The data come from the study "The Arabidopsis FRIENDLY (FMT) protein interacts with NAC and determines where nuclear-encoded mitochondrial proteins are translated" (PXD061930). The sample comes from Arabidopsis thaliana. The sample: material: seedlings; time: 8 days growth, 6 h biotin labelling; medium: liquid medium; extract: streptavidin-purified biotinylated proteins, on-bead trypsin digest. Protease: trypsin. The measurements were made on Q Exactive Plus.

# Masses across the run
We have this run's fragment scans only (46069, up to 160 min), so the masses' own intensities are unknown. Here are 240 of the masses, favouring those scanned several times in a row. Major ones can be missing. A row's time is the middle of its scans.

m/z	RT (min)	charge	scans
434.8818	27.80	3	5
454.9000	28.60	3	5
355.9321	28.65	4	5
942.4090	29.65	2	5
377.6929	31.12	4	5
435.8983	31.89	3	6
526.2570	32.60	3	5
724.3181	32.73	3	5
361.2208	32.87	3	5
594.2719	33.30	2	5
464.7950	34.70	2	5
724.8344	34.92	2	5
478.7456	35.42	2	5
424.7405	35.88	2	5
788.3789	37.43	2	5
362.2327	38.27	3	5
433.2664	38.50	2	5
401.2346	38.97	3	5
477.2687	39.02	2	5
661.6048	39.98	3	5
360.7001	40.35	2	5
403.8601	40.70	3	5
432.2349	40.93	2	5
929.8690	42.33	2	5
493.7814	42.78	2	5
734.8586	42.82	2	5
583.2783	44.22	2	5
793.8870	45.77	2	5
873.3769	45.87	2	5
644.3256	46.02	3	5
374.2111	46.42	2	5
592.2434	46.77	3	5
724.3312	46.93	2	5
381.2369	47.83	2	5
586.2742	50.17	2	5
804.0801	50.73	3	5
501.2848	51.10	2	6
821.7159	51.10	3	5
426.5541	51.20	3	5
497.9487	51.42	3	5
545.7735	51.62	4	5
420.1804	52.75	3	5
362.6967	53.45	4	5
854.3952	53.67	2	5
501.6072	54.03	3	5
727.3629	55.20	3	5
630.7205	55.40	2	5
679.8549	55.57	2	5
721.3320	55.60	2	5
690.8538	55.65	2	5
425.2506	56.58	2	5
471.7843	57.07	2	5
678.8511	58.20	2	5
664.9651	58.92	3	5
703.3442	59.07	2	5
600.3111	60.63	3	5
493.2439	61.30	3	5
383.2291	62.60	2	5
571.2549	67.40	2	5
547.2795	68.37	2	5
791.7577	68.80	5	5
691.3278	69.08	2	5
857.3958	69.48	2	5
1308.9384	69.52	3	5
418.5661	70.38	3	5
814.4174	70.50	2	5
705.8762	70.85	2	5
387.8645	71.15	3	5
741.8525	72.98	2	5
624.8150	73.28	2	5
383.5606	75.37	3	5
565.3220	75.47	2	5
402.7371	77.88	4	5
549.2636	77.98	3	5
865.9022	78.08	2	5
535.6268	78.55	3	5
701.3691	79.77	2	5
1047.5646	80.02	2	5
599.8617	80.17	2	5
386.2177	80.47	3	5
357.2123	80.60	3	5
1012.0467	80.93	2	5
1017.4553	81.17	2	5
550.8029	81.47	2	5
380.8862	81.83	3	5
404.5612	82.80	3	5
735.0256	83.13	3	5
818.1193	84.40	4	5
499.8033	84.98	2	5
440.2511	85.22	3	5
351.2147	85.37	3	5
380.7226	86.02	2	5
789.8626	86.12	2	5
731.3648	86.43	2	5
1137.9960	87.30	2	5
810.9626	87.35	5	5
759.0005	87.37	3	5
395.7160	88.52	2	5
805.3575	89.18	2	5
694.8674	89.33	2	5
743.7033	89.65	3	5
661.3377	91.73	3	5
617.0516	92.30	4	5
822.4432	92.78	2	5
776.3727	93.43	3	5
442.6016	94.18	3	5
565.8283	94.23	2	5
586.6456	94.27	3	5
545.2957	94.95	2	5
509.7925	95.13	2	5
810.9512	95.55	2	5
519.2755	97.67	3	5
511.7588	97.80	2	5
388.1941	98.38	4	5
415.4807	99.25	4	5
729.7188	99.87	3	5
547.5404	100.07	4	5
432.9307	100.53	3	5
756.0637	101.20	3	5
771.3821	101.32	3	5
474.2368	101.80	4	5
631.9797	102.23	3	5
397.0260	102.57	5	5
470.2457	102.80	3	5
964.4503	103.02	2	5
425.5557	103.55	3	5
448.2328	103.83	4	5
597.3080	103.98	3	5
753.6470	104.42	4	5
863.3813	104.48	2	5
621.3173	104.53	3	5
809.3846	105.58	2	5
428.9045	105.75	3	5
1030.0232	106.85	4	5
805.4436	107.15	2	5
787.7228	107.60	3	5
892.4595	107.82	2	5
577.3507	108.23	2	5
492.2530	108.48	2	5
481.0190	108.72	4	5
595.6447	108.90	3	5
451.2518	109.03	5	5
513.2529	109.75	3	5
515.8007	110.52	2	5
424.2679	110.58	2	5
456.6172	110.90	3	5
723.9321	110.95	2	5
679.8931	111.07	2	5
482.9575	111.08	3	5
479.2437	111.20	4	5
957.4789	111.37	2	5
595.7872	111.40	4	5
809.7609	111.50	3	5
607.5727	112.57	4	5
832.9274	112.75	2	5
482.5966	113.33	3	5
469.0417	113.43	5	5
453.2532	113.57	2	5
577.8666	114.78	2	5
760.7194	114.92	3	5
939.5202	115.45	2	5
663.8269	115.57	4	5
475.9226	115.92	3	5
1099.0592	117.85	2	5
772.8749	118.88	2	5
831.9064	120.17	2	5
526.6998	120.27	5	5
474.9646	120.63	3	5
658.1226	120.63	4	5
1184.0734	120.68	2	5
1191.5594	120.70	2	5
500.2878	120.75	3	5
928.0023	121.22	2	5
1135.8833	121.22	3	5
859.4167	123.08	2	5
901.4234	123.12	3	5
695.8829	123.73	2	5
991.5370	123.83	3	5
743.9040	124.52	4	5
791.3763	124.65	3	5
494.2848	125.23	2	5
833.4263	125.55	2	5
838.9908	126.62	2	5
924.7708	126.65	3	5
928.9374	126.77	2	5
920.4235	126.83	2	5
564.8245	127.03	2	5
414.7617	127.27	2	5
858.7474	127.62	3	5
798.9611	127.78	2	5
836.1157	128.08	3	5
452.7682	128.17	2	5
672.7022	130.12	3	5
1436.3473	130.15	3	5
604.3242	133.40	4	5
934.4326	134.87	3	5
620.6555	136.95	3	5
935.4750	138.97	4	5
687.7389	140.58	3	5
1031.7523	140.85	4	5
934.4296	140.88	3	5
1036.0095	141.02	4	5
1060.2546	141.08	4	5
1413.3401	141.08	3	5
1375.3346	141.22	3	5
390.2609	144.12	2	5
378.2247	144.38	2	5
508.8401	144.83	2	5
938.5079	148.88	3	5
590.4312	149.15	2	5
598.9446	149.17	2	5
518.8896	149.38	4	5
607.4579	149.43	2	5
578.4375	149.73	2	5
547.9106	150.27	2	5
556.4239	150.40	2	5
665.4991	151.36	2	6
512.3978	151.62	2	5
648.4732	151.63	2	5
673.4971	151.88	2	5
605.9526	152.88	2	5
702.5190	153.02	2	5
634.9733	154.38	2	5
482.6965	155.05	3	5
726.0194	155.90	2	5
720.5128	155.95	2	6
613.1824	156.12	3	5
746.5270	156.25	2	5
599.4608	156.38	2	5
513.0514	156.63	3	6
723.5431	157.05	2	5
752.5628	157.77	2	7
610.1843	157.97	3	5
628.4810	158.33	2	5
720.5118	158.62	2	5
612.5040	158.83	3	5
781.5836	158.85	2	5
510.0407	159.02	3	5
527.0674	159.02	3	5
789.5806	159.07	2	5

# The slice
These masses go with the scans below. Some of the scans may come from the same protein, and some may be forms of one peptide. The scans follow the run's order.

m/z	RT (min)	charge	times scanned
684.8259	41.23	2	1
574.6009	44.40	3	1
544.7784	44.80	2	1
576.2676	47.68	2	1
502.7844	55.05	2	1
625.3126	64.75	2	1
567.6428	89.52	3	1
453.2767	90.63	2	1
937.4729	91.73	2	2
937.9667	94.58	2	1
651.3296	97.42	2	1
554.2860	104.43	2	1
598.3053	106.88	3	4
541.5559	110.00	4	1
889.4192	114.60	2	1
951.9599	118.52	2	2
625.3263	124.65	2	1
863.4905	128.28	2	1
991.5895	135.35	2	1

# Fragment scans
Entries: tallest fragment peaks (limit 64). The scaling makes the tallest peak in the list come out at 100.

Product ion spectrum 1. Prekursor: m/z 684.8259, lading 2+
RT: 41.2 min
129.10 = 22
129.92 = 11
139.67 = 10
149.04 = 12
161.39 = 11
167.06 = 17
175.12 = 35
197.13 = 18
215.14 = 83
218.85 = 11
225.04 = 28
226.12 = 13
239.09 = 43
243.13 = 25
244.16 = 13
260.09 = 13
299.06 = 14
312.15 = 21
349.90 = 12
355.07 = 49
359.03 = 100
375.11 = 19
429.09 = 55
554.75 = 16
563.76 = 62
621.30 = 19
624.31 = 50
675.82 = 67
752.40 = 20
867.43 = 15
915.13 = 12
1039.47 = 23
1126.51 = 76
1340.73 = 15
Candidate: ELSGDDKSSFQR (near certain, 99%)
Assigned peaks:
y1: 175.12
a2: 215.14
b2: 243.13
int. SGD: 260.09
b3-18: 312.15
int. SGDD: 375.11
y10-18^2: 554.75
y10^2: 563.76
y5: 624.31
precursor-18^2: 675.82
y6: 752.40
y7: 867.43
y9: 1039.47
y10: 1126.51

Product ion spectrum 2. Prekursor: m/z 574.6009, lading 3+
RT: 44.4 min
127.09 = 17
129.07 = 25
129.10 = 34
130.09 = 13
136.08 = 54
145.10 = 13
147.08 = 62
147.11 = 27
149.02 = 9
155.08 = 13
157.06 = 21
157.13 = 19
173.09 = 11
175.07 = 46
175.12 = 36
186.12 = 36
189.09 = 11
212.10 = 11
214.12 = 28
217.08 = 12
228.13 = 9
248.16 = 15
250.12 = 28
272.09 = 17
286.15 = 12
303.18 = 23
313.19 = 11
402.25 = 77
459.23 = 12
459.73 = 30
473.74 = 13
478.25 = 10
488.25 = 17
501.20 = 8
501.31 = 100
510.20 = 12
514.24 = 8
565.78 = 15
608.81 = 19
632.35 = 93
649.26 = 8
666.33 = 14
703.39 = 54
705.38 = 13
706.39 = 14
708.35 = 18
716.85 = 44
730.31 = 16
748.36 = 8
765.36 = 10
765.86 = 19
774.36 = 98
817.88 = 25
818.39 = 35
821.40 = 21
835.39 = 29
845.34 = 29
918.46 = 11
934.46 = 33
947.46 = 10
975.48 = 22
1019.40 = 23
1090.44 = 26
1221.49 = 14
Candidate: SSDTDRQNDAMVVQR (near certain, 99%)
Assigned peaks:
a2: 147.08
b2-18: 157.06
b2: 175.07
y1: 175.12
int. DT-28: 189.09
int. DT: 217.08
int. VQ: 228.13
b3-18: 272.09
y2-17: 286.15
y2: 303.18
y3: 402.25
b9-18^2: 501.20
y4: 501.31
b9^2: 510.20
int. DRQN: 514.24
y10^2: 608.81
y5: 632.35
y11^2: 666.33
y6: 703.39
y12^2: 716.85
y13-18^2: 765.36
y13-17^2: 765.86
y13^2: 774.36
y14^2: 817.88
y14^2 13C: 818.39
b9: 1019.40
b10: 1090.44

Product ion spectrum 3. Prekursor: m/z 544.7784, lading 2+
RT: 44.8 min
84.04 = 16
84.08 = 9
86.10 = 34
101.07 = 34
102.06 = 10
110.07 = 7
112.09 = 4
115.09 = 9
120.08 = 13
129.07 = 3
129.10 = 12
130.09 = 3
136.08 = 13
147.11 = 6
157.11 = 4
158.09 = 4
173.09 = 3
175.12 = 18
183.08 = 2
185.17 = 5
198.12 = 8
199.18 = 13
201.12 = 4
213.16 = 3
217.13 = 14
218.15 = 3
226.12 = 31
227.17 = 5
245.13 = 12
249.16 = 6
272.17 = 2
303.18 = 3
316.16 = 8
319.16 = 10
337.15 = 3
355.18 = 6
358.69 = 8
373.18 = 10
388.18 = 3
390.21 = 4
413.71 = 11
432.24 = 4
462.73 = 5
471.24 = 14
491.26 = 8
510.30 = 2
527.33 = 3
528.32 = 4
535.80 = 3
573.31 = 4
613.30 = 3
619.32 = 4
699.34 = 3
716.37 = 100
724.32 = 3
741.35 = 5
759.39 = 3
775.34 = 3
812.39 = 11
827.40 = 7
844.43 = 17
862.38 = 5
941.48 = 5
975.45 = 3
Candidate: FPQPQTSQR (near certain, 99%)
Assigned peaks:
immonium Q-17: 84.04
immonium Q: 101.07
immonium R-17: 112.09
immonium F: 120.08
y1-18: 157.11
y1-17: 158.09
y1: 175.12
int. PQ-28: 198.12
a2: 217.13
int. PQ: 226.12
b2: 245.13
y2: 303.18
b3-18: 355.18
y6^2: 358.69
b3: 373.18
y3: 390.21
y7-18^2: 413.71
y8-17^2: 462.73
y8^2: 471.24
y4: 491.26
y5: 619.32
b6: 699.34
y6: 716.37
y7-17: 827.40
y7: 844.43
y8: 941.48

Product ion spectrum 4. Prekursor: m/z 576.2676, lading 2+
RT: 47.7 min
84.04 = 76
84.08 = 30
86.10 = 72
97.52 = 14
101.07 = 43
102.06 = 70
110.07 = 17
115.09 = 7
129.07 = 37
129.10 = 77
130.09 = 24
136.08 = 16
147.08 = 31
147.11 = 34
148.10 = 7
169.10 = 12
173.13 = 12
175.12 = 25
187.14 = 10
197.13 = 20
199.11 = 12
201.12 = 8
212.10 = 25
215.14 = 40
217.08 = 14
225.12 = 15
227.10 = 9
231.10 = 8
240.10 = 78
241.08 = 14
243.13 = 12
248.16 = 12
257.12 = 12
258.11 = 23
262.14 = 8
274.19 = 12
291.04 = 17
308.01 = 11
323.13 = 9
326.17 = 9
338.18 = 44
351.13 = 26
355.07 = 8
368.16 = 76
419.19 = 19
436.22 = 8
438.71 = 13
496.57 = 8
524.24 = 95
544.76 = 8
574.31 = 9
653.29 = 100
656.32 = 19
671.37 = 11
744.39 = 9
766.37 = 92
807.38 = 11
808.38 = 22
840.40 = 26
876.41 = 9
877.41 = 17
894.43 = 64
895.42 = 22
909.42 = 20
Candidate: EQQLEGEYR (near certain, 99%)
Assigned peaks:
immonium E-18: 84.04
immonium L/I: 86.10
immonium Q: 101.07
a1: 102.06
immonium Y: 136.08
y1: 175.12
int. LE-28: 215.14
int. LE-18: 225.12
b2-18: 240.10
b2-17: 241.08
int. LE: 243.13
int. QQ: 257.12
b2: 258.11
y2: 338.18
b3-18: 368.16
y7-18^2: 438.71
y4: 524.24
y5: 653.29
y6: 766.37
y7-18: 876.41
y7-17: 877.41
y7: 894.43

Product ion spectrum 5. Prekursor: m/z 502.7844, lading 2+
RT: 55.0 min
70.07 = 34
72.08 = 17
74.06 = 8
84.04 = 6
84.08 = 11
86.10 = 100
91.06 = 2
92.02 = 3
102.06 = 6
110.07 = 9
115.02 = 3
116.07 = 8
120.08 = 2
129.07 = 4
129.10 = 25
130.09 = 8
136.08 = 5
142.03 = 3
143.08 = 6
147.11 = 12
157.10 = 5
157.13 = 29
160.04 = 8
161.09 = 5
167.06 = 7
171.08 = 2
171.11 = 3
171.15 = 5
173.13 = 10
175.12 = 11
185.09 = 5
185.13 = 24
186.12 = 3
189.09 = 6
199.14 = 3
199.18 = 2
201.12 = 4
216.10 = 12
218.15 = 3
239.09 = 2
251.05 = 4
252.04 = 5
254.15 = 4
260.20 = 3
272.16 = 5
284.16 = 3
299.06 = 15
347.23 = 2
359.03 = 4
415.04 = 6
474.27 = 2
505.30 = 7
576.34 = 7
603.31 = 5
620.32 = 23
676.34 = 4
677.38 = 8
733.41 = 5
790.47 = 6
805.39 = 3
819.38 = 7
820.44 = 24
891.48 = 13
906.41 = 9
Candidate: IASLN[Deamidated]GTTVK (near certain, 99%)
Assigned peaks:
immonium V: 72.08
immonium T: 74.06
immonium K-17: 84.08
immonium L/I: 86.10
y1-18: 129.10
y1-17: 130.09
y1: 147.11
a2: 157.13
int. SL-28: 173.13
b2: 185.13
int. SL: 201.12
b3-18: 254.15
b3: 272.16
y3: 347.23
y5: 505.30
y6: 620.32
y7: 733.41
y8: 820.44
y9: 891.48

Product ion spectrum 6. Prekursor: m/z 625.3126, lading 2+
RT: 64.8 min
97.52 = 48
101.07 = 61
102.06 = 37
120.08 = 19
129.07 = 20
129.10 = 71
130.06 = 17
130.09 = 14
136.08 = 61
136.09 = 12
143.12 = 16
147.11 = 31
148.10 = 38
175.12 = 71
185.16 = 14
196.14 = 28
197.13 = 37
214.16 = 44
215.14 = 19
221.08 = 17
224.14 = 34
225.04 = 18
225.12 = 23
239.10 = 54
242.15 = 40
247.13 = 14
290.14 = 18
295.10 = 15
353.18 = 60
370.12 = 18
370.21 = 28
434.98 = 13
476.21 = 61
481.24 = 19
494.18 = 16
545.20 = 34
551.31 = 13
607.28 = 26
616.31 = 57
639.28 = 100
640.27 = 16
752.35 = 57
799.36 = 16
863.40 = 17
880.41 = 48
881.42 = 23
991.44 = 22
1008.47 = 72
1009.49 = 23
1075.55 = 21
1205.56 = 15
Candidate: QLQQLYGEDR (near certain, 99%)
Assigned peaks:
a1: 101.07
immonium E: 102.06
immonium Y: 136.08
y1: 175.12
a2: 214.16
b2-18: 224.14
b2-17: 225.12
b2: 242.15
y2: 290.14
b3-17: 353.18
b3: 370.21
y4: 476.21
b4-17: 481.24
precursor-18^2: 616.31
y5: 639.28
y6: 752.35
y7-17: 863.40
y7: 880.41
y8-17: 991.44
y8: 1008.47

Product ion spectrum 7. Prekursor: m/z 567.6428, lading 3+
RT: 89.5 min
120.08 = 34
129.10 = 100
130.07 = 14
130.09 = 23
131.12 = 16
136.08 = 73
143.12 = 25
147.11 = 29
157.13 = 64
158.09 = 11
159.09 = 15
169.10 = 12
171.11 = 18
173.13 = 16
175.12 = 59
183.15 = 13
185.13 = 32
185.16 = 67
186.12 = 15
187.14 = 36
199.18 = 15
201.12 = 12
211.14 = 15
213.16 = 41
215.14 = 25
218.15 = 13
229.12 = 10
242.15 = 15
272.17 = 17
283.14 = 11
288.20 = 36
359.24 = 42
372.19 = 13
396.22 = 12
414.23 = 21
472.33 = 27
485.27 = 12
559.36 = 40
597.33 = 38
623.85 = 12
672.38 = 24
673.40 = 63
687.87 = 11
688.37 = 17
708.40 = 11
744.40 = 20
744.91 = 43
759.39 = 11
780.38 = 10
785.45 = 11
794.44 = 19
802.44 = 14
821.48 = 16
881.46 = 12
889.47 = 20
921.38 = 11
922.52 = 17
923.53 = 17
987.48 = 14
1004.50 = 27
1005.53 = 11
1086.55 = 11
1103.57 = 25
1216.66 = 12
Candidate: LAGDKLVDSENSLAIR (near certain, 99%)
Assigned peaks:
a2: 157.13
y1-17: 158.09
y1: 175.12
b2: 185.13
b3: 242.15
y2: 288.20
y3: 359.24
int. AGDK: 372.19
int. GDKL: 414.23
y4: 472.33
b5: 485.27
y5: 559.36
y6: 673.40
y7: 802.44
y8: 889.47
y9-17: 987.48
y9: 1004.50
y10-17: 1086.55
y10: 1103.57
y11: 1216.66

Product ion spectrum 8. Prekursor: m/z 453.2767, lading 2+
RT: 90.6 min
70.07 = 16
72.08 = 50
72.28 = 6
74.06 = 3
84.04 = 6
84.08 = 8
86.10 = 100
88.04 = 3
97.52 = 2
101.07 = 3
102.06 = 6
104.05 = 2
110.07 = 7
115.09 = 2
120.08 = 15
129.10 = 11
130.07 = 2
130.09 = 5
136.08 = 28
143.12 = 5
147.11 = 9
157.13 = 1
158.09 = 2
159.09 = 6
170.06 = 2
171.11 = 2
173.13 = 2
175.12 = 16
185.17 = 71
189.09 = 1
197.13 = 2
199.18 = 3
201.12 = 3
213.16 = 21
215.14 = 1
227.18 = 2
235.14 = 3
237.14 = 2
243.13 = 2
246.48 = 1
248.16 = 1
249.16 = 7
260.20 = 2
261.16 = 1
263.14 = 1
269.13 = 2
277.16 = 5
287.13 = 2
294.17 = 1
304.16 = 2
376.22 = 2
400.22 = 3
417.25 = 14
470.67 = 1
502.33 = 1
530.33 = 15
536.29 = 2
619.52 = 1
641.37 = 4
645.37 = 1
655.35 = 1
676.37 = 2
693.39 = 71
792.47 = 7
Candidate: LVYLLER (near certain, 99%)
Assigned peaks:
immonium V: 72.08
immonium E-18: 84.04
immonium L/I: 86.10
immonium E: 102.06
immonium Y: 136.08
y1-17: 158.09
y1: 175.12
a2: 185.17
int. LL-28: 199.18
b2: 213.16
int. LE-28: 215.14
int. LL: 227.18
int. VY-28: 235.14
int. LE: 243.13
int. YL-28: 249.16
int. VY: 263.14
int. YL: 277.16
y2-17: 287.13
y2: 304.16
b3: 376.22
y3-17: 400.22
y3: 417.25
y4: 530.33
y5-17: 676.37
y5: 693.39
y6: 792.47

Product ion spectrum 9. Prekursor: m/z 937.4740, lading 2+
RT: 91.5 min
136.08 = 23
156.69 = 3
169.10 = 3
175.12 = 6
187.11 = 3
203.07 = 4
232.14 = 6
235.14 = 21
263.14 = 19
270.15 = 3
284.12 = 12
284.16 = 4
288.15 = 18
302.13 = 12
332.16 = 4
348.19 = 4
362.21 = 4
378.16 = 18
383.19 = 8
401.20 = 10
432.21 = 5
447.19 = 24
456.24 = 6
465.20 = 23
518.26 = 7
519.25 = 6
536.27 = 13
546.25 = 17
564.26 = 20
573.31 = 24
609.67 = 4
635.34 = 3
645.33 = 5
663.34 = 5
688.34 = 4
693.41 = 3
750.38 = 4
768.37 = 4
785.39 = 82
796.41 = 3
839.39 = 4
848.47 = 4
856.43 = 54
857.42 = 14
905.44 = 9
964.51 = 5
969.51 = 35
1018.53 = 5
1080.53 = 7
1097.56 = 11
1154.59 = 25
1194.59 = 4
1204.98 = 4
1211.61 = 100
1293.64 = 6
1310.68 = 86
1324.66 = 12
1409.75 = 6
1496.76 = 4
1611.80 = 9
Candidate: YVDSVVGGQIAPDNNIGR (near certain, 99%)
Assigned peaks:
immonium Y: 136.08
int. AP: 169.10
y1: 175.12
int. SV: 187.11
int. DS: 203.07
y2: 232.14
a2: 235.14
b2: 263.14
int. APD: 284.12
int. VDS: 302.13
b3: 378.16
int. VDSV: 401.20
b4-18: 447.19
b4: 465.20
a5: 536.27
b5-18: 546.25
b5: 564.26
y5: 573.31
a6: 635.34
b6-18: 645.33
b6: 663.34
y6: 688.34
y7-17: 768.37
y7: 785.39
y8-17: 839.39
y8: 856.43
b9: 905.44
y9: 969.51
b10: 1018.53
y10-17: 1080.53
y10: 1097.56
y11: 1154.59
y12-17: 1194.59
y12: 1211.61
y13-17: 1293.64
y13: 1310.68
y14: 1409.75
y15: 1496.76
y16: 1611.80

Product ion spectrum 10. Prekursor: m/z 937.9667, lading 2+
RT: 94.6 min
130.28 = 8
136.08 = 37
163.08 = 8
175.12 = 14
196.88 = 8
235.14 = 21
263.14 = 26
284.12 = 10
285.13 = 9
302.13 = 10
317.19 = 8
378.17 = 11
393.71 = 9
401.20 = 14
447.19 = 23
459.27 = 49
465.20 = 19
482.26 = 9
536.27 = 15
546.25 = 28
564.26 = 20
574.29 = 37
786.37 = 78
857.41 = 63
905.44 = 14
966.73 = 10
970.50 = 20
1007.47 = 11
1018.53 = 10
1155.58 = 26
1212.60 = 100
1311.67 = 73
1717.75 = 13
Relative to scan 9, the neutral mass is about 0.99 Da heavier. Recurring here: that scan's b2, b3, b4, b5, b9, b10 and y1. Moved by the same mass: scan 9's y5 to 574.29, y7 to 786.37, y8 to 857.41, y9 to 970.50, y11 to 1155.58.
Candidate: YVDSVVGGQIAPDN[Deamidated]NIGR (very likely, 90%); YVDSVVGGQIAPDNN[Deamidated]IGR (long shot, 5%)
Assigned peaks for the first candidate:
immonium Y: 136.08
y1: 175.12
a2: 235.14
b2: 263.14
int. APD: 284.12
int. VDS: 302.13
b3: 378.17
int. VDSV: 401.20
b4-18: 447.19
y4: 459.27
b4: 465.20
a5: 536.27
b5-18: 546.25
b5: 564.26
y5: 574.29
y7: 786.37
y8: 857.41
b9: 905.44
y9: 970.50
b10: 1018.53
y11: 1155.58
y12: 1212.60
y13: 1311.67

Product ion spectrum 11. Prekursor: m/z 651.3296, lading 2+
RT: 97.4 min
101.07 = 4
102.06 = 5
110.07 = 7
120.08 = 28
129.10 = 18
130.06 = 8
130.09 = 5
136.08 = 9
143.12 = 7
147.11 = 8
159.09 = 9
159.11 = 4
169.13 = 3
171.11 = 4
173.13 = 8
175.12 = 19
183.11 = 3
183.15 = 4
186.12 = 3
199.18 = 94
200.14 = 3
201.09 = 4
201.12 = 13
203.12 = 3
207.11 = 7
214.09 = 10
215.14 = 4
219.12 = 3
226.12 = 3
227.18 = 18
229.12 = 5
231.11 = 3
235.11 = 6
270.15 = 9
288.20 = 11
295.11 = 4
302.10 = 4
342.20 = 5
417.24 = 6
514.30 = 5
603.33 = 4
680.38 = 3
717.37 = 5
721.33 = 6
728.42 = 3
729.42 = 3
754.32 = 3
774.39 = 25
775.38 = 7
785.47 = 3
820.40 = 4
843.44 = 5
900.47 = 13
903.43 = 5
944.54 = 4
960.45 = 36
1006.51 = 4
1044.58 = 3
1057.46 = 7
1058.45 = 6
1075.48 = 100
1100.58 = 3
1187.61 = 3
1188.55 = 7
Candidate: LIDGEGNWELR (near certain, 99%)
Assigned peaks:
immonium E: 102.06
immonium W: 159.09
y1: 175.12
a2: 199.18
int. ID-28: 201.12
b2: 227.18
int. ID: 229.12
y2: 288.20
int. DGE: 302.10
b3: 342.20
y3: 417.24
y4: 603.33
y5: 717.37
y6: 774.39
y7: 903.43
y8: 960.45
y9-18: 1057.46
y9-17: 1058.45
y9: 1075.48

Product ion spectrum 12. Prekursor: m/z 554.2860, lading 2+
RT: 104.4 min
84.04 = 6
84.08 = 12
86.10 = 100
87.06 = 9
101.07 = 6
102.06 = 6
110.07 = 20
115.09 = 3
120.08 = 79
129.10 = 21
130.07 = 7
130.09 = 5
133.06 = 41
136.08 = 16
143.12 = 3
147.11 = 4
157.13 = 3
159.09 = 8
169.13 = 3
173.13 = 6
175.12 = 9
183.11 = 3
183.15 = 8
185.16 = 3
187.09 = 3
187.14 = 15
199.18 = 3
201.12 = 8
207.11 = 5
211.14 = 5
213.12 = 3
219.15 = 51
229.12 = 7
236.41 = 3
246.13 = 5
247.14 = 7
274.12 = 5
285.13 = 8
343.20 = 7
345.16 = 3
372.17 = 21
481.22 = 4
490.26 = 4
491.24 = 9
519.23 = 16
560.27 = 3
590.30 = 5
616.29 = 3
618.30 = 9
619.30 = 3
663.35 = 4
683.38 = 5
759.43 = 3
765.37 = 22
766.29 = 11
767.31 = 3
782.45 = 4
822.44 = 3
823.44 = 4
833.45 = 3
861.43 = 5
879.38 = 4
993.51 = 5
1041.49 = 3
Candidate: FVYAHFPIN (very likely, 90%)
Assigned peaks:
immonium L/I: 86.10
immonium N: 87.06
immonium H: 110.07
immonium F: 120.08
y1: 133.06
immonium Y: 136.08
int. PI-28: 183.15
int. PI: 211.14
a2: 219.15
y2-17: 229.12
b2: 247.14
int. HF: 285.13
y3: 343.20
int. YAH: 372.17
y4: 490.26
int. YAHF: 519.23
a5: 590.30
b5: 618.30
b6: 765.37
y7: 861.43

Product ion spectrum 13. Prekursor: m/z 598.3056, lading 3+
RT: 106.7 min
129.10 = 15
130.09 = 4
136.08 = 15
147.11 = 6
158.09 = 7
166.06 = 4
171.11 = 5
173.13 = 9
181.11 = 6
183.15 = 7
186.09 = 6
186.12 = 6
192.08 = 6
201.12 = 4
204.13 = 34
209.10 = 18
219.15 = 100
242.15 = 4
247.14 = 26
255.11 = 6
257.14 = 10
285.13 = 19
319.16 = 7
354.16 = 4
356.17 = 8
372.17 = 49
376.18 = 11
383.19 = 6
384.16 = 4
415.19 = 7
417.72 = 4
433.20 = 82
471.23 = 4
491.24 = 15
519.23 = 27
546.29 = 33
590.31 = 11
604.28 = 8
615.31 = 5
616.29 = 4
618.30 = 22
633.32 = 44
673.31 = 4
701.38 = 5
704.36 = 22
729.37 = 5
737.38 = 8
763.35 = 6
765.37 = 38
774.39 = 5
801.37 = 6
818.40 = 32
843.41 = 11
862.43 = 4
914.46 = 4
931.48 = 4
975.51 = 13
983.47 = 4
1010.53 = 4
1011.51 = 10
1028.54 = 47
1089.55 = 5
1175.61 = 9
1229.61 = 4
Against scan 12, the neutral mass is about 685.34 Da heavier. The peaks in common include scan 12's b2, b5 and b6. Moved by the same mass: that scan's y1 to 818.40 (y9 here), y3 to 1028.54 (y11 here), y4 to 1175.61 (y12 here).
Candidate: FVYAHFPINASIGGDGK (near certain, 99%)
Assigned peaks:
y1-18: 129.10
y1-17: 130.09
immonium Y: 136.08
y1: 147.11
int. NA-28: 158.09
int. IG: 171.11
int. SI-28: 173.13
int. AH-28: 181.11
int. NA: 186.09
y2-18: 186.12
int. SI: 201.12
y2: 204.13
int. AH: 209.10
a2: 219.15
b2: 247.14
int. HF-28: 257.14
int. HF: 285.13
y3: 319.16
int. AHF: 356.17
int. YAH: 372.17
y4: 376.18
b6^2: 383.19
y5-18: 415.19
y5: 433.20
int. VYAH: 471.23
int. YAHF: 519.23
y6: 546.29
a5: 590.31
y7-18: 615.31
y7-17: 616.29
b5: 618.30
y7: 633.32
y8: 704.36
a6: 737.38
b6: 765.37
y9-17: 801.37
y9: 818.40
b7: 862.43
y10-17: 914.46
y10: 931.48
b8: 975.51
y11-18: 1010.53
y11-17: 1011.51
y11: 1028.54
b9: 1089.55
y12: 1175.61
b11-18: 1229.61

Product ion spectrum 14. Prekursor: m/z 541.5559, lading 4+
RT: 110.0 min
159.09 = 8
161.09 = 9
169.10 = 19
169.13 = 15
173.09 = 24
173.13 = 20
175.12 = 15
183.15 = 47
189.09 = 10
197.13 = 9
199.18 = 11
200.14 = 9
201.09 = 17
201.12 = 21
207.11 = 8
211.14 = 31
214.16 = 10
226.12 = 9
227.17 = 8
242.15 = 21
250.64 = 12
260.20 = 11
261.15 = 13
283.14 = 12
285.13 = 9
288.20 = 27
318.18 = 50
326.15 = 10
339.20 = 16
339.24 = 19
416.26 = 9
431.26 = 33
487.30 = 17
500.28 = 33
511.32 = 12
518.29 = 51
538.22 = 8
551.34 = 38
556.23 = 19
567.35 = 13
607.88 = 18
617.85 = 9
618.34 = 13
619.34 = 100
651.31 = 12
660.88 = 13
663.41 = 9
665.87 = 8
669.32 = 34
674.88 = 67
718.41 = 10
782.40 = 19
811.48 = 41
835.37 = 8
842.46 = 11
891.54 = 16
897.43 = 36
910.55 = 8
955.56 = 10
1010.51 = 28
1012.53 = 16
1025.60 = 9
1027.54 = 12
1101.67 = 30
Candidate: TSHTELLDLKPLPVTSLGNK (near certain, 99%)
Assigned peaks:
a2: 161.09
int. PV-28: 169.13
int. VT-28: 173.13
int. PL-28: 183.15
b2: 189.09
int. PV: 197.13
int. LL-28: 199.18
int. VT: 201.12
int. PL: 211.14
int. LL: 227.17
y5-18^2: 250.64
y2: 261.15
y3: 318.18
b3: 326.15
int. LKP: 339.24
y4: 431.26
y5-18: 500.28
y5: 518.29
b5-18: 538.22
b5: 556.23
b11^2: 618.34
y6: 619.34
b6-18: 651.31
b12-18^2: 665.87
b6: 669.32
b12^2: 674.88
y7: 718.41
b7: 782.40
b8: 897.43
b9: 1010.51
y10: 1025.60

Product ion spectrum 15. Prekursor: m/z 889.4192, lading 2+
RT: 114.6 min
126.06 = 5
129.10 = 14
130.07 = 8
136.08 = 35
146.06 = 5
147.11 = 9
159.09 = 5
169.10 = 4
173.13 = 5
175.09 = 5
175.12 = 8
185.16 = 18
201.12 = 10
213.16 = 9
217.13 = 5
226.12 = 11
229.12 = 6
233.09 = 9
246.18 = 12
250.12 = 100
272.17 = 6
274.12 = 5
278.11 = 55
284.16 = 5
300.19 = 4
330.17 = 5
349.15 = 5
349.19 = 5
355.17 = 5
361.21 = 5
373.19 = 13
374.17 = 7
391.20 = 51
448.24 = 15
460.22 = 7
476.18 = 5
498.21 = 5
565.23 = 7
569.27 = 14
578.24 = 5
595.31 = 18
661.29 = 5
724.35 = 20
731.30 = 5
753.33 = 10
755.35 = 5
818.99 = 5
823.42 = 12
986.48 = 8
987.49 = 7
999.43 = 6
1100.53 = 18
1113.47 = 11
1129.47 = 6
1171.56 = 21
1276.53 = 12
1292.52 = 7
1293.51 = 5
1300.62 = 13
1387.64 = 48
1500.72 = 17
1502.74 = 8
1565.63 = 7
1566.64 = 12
Candidate: NYLSEANYVEFSDVK (near certain, 99%)
Assigned peaks:
y1-18: 129.10
immonium Y: 136.08
y1: 147.11
int. LS-28: 173.13
int. LS: 201.12
int. VE: 229.12
y2: 246.18
a2: 250.12
b2: 278.11
int. LSE: 330.17
int. ANY: 349.15
y3: 361.21
b3-18: 373.19
b3-17: 374.17
b3: 391.20
y4: 448.24
b4-18: 460.22
y5: 595.31
b6-17: 661.29
y6: 724.35
y7: 823.42
y8: 986.48
y9: 1100.53
y10: 1171.56
y11: 1300.62
y12: 1387.64
y13: 1500.72

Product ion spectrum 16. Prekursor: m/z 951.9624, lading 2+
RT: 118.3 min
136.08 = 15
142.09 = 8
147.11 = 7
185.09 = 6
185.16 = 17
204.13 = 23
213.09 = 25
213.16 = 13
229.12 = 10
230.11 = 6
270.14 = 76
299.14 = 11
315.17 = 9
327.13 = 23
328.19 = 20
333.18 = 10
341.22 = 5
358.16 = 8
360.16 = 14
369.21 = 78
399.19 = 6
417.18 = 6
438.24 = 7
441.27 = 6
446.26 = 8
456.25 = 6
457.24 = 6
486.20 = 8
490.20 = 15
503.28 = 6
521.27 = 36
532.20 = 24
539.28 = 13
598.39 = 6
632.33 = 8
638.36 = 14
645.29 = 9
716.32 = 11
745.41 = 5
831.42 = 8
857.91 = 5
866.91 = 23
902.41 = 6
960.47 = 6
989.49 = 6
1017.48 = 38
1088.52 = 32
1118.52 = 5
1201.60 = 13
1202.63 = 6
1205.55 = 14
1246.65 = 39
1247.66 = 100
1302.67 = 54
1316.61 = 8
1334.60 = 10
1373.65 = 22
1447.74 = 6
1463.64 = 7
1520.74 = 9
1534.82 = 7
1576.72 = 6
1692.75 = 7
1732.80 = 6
Candidate: VAPDFGDLAGEEQQLEGK (near certain, 99%)
Assigned peaks:
y1: 147.11
y2: 204.13
y3-18: 315.17
y3: 333.18
int. PDF: 360.16
int. PDFG: 417.18
y4: 446.26
int. PDFGD: 532.20
int. PDFGDL: 645.29
y7: 831.42
y16-18^2: 857.91
y16^2: 866.91
y17^2: 902.41
y8: 960.47
y9: 1017.48
y10: 1088.52
y11: 1201.60
y13: 1373.65
y14: 1520.74
y16: 1732.80

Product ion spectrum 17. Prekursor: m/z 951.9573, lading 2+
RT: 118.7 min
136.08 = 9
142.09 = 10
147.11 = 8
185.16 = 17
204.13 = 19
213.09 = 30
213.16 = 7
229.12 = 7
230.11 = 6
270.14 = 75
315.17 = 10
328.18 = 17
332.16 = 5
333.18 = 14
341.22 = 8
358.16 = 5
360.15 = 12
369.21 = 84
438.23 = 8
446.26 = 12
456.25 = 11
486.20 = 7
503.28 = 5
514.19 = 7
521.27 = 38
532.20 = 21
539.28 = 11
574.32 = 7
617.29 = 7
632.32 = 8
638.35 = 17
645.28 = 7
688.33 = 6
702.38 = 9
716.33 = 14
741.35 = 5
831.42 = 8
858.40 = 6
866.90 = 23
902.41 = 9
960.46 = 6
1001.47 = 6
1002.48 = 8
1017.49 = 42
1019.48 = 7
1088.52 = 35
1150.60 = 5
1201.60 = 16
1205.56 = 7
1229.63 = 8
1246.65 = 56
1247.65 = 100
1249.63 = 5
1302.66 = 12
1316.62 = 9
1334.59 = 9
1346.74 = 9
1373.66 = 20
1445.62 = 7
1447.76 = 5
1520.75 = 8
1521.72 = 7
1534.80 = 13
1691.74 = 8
The same precursor as scan 16 and at about the same time. The peaks in common include that scan's y8, y9, y10, y11, y13, y14, y16^2 and y17^2.
Candidate: VAPDFGDLAGEEQQLEGK (near certain, 99%)
Assigned peaks:
y1: 147.11
y2: 204.13
y3-18: 315.17
y3: 333.18
int. PDF: 360.15
y4: 446.26
int. PDFGD: 532.20
y5: 574.32
int. PDFGDL: 645.28
y6: 702.38
y7: 831.42
y16-17^2: 858.40
y16^2: 866.90
y17^2: 902.41
y8: 960.46
y9: 1017.49
y10: 1088.52
y11: 1201.60
y12: 1316.62
y13: 1373.66
y14: 1520.75

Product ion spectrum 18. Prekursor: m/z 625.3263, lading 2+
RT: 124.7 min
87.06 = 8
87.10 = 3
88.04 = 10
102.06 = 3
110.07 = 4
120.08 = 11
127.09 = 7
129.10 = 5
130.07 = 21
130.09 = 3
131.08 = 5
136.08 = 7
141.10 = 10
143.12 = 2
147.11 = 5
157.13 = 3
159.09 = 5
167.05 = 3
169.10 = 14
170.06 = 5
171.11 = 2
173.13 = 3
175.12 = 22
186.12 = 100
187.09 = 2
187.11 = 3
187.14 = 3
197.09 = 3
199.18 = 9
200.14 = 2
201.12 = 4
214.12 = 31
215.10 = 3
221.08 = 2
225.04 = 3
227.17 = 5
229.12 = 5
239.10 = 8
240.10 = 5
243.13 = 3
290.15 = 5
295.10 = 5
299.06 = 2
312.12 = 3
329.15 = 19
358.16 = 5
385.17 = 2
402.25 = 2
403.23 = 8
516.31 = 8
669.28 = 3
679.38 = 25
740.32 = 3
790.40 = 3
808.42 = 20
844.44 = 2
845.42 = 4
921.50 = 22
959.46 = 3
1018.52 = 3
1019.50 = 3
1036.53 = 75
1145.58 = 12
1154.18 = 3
Candidate: NVDLEYLLDR (near certain, 99%)
Assigned peaks:
a1: 87.06
immonium D: 88.04
immonium E: 102.06
immonium Y: 136.08
y1: 175.12
a2: 186.12
int. VD-28: 187.11
b2-17: 197.09
int. LL-28: 199.18
int. DL-28: 201.12
b2: 214.12
int. VD: 215.10
int. LL: 227.17
int. DL: 229.12
int. LE: 243.13
y2: 290.15
b3-17: 312.12
b3: 329.15
int. DLE: 358.16
y3: 403.23
y4: 516.31
y5: 679.38
y6-18: 790.40
y6: 808.42
y7: 921.50
y8-18: 1018.52
y8-17: 1019.50
y8: 1036.53

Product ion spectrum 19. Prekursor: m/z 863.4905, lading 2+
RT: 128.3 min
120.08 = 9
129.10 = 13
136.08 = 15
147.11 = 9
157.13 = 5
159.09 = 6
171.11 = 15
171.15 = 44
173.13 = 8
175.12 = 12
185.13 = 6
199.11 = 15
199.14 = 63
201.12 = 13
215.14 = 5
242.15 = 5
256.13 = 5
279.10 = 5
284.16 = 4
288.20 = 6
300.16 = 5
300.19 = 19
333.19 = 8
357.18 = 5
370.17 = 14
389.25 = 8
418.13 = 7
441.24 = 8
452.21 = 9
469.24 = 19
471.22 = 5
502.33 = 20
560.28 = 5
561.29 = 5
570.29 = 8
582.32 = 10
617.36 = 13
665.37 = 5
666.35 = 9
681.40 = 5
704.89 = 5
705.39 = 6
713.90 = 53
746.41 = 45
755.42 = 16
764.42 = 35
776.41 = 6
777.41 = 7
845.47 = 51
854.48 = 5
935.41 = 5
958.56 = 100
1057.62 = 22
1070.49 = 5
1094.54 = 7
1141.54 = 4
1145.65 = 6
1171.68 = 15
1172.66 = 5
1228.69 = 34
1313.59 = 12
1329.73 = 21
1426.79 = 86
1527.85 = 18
Candidate: VVTPTGNVLVEDLTLR (near certain, 99%)
Assigned peaks:
int. TP-28: 171.11
a2: 171.15
int. VT-28: 173.13
y1: 175.12
int. TP: 199.11
b2: 199.14
int. VT: 201.12
int. LT: 215.14
int. PTG: 256.13
y2: 288.20
b3: 300.19
int. TPTG: 357.18
int. PTGN: 370.17
y3: 389.25
int. PTGNV: 469.24
y4: 502.33
int. PTGNVL: 582.32
y5: 617.36
y12^2: 665.37
y13-18^2: 704.89
y13-17^2: 705.39
y13^2: 713.90
y6: 746.41
y14-18^2: 755.42
y14^2: 764.42
y7: 845.47
precursor-18^2: 854.48
y8: 958.56
y9: 1057.62
y10: 1171.68
y11: 1228.69
y12: 1329.73
y13: 1426.79
y14: 1527.85

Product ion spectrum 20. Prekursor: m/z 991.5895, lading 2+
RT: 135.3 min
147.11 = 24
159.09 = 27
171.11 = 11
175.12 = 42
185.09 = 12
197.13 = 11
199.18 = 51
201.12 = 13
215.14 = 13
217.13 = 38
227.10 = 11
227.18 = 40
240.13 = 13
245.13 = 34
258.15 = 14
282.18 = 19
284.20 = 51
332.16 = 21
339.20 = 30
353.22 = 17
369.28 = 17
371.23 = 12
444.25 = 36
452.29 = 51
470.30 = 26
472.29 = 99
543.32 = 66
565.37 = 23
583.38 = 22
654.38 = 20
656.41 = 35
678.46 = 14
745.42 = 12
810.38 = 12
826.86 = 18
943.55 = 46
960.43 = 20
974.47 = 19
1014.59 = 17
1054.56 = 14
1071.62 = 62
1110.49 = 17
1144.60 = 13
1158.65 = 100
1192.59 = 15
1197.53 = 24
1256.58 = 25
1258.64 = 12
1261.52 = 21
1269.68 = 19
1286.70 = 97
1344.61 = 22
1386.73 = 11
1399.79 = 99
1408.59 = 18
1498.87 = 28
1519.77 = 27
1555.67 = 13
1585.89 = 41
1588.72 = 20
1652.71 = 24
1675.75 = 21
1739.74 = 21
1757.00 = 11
Candidate: LIGLSVLQSGASSIIAPSLR (near certain, 99%)
Assigned peaks:
int. IG: 171.11
y1: 175.12
int. PS: 185.09
a2: 199.18
int. LS: 201.12
b2: 227.18
int. GLS-18: 240.13
int. GLS: 258.15
int. IAP: 282.18
b3: 284.20
int. IGLS: 371.23
y4: 472.29
y5: 543.32
b6-18: 565.37
b6: 583.38
y6: 656.41
b7-18: 678.46
y9: 943.55
y10: 1014.59
y11: 1071.62
y12: 1158.65
y13-17: 1269.68
y13: 1286.70
y14: 1399.79
y15: 1498.87
y16: 1585.89
Looks chimeric with: FPSPFFSSSFM[Oxidation]MGDLDR [z=2] - b2 245.13, b3 332.16, b7 810.38, y11 1261.52, y12 1408.59, y14 1652.71, y15 1739.74

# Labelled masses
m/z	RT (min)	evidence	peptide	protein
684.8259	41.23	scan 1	ELSGDDKSSFQR	ABCD1
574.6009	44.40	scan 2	SSDTDRQNDAMVVQR	ABCD1
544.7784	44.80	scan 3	FPQPQTSQR	ABCD1
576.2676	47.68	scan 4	EQQLEGEYR	ABCD1
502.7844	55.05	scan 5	IASLN[Deamidated]GTTVK	ABCD1
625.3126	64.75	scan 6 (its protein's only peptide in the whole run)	QLQQLYGEDR	DPMS1 (rests on one peptide)
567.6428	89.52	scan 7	LAGDKLVDSENSLAIR	TPLATE
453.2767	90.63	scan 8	LVYLLER	ABCD1
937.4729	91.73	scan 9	YVDSVVGGQIAPDNNIGR	TIF3F1
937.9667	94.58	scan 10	YVDSVVGGQIAPDN[Deamidated]NIGR (site uncertain)	TIF3F1
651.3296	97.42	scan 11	LIDGEGNWELR	ABCD1
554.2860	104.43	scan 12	FVYAHFPIN	RPL9B (or a close relative)
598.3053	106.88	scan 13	FVYAHFPINASIGGDGK	RPL9B
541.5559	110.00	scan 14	TSHTELLDLKPLPVTSLGNK	BRR2C
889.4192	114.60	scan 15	NYLSEANYVEFSDVK	ABCD1
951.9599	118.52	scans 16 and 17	VAPDFGDLAGEEQQLEGK	ABCD1
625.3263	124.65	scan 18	NVDLEYLLDR	ABCD1
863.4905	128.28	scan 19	VVTPTGNVLVEDLTLR	ABCD1
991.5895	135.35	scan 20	LIGLSVLQSGASSIIAPSLR	ABCD1

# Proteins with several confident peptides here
- Scans 1, 2, 3, 4, 5, 8, 11, 15, 16, 17, 18, 19 and 20: 12 peptides of ABC transporter D family member 1 (ABCD1, Q94FB9). These scans cover residues 281-289, 424-435, 440-470, 560-569, 678-692, 730-738, 780-789, 802-821, 924-941, 1231-1237 and 1320-1330 of its 1337 residues.
- Scans 12 and 13: 2 peptides of Large ribosomal subunit protein uL6z/uL6y (RPL9B, P49209). These scans cover residues 97-113 of its 194 residues. 1 of the peptides could also come from a close relative.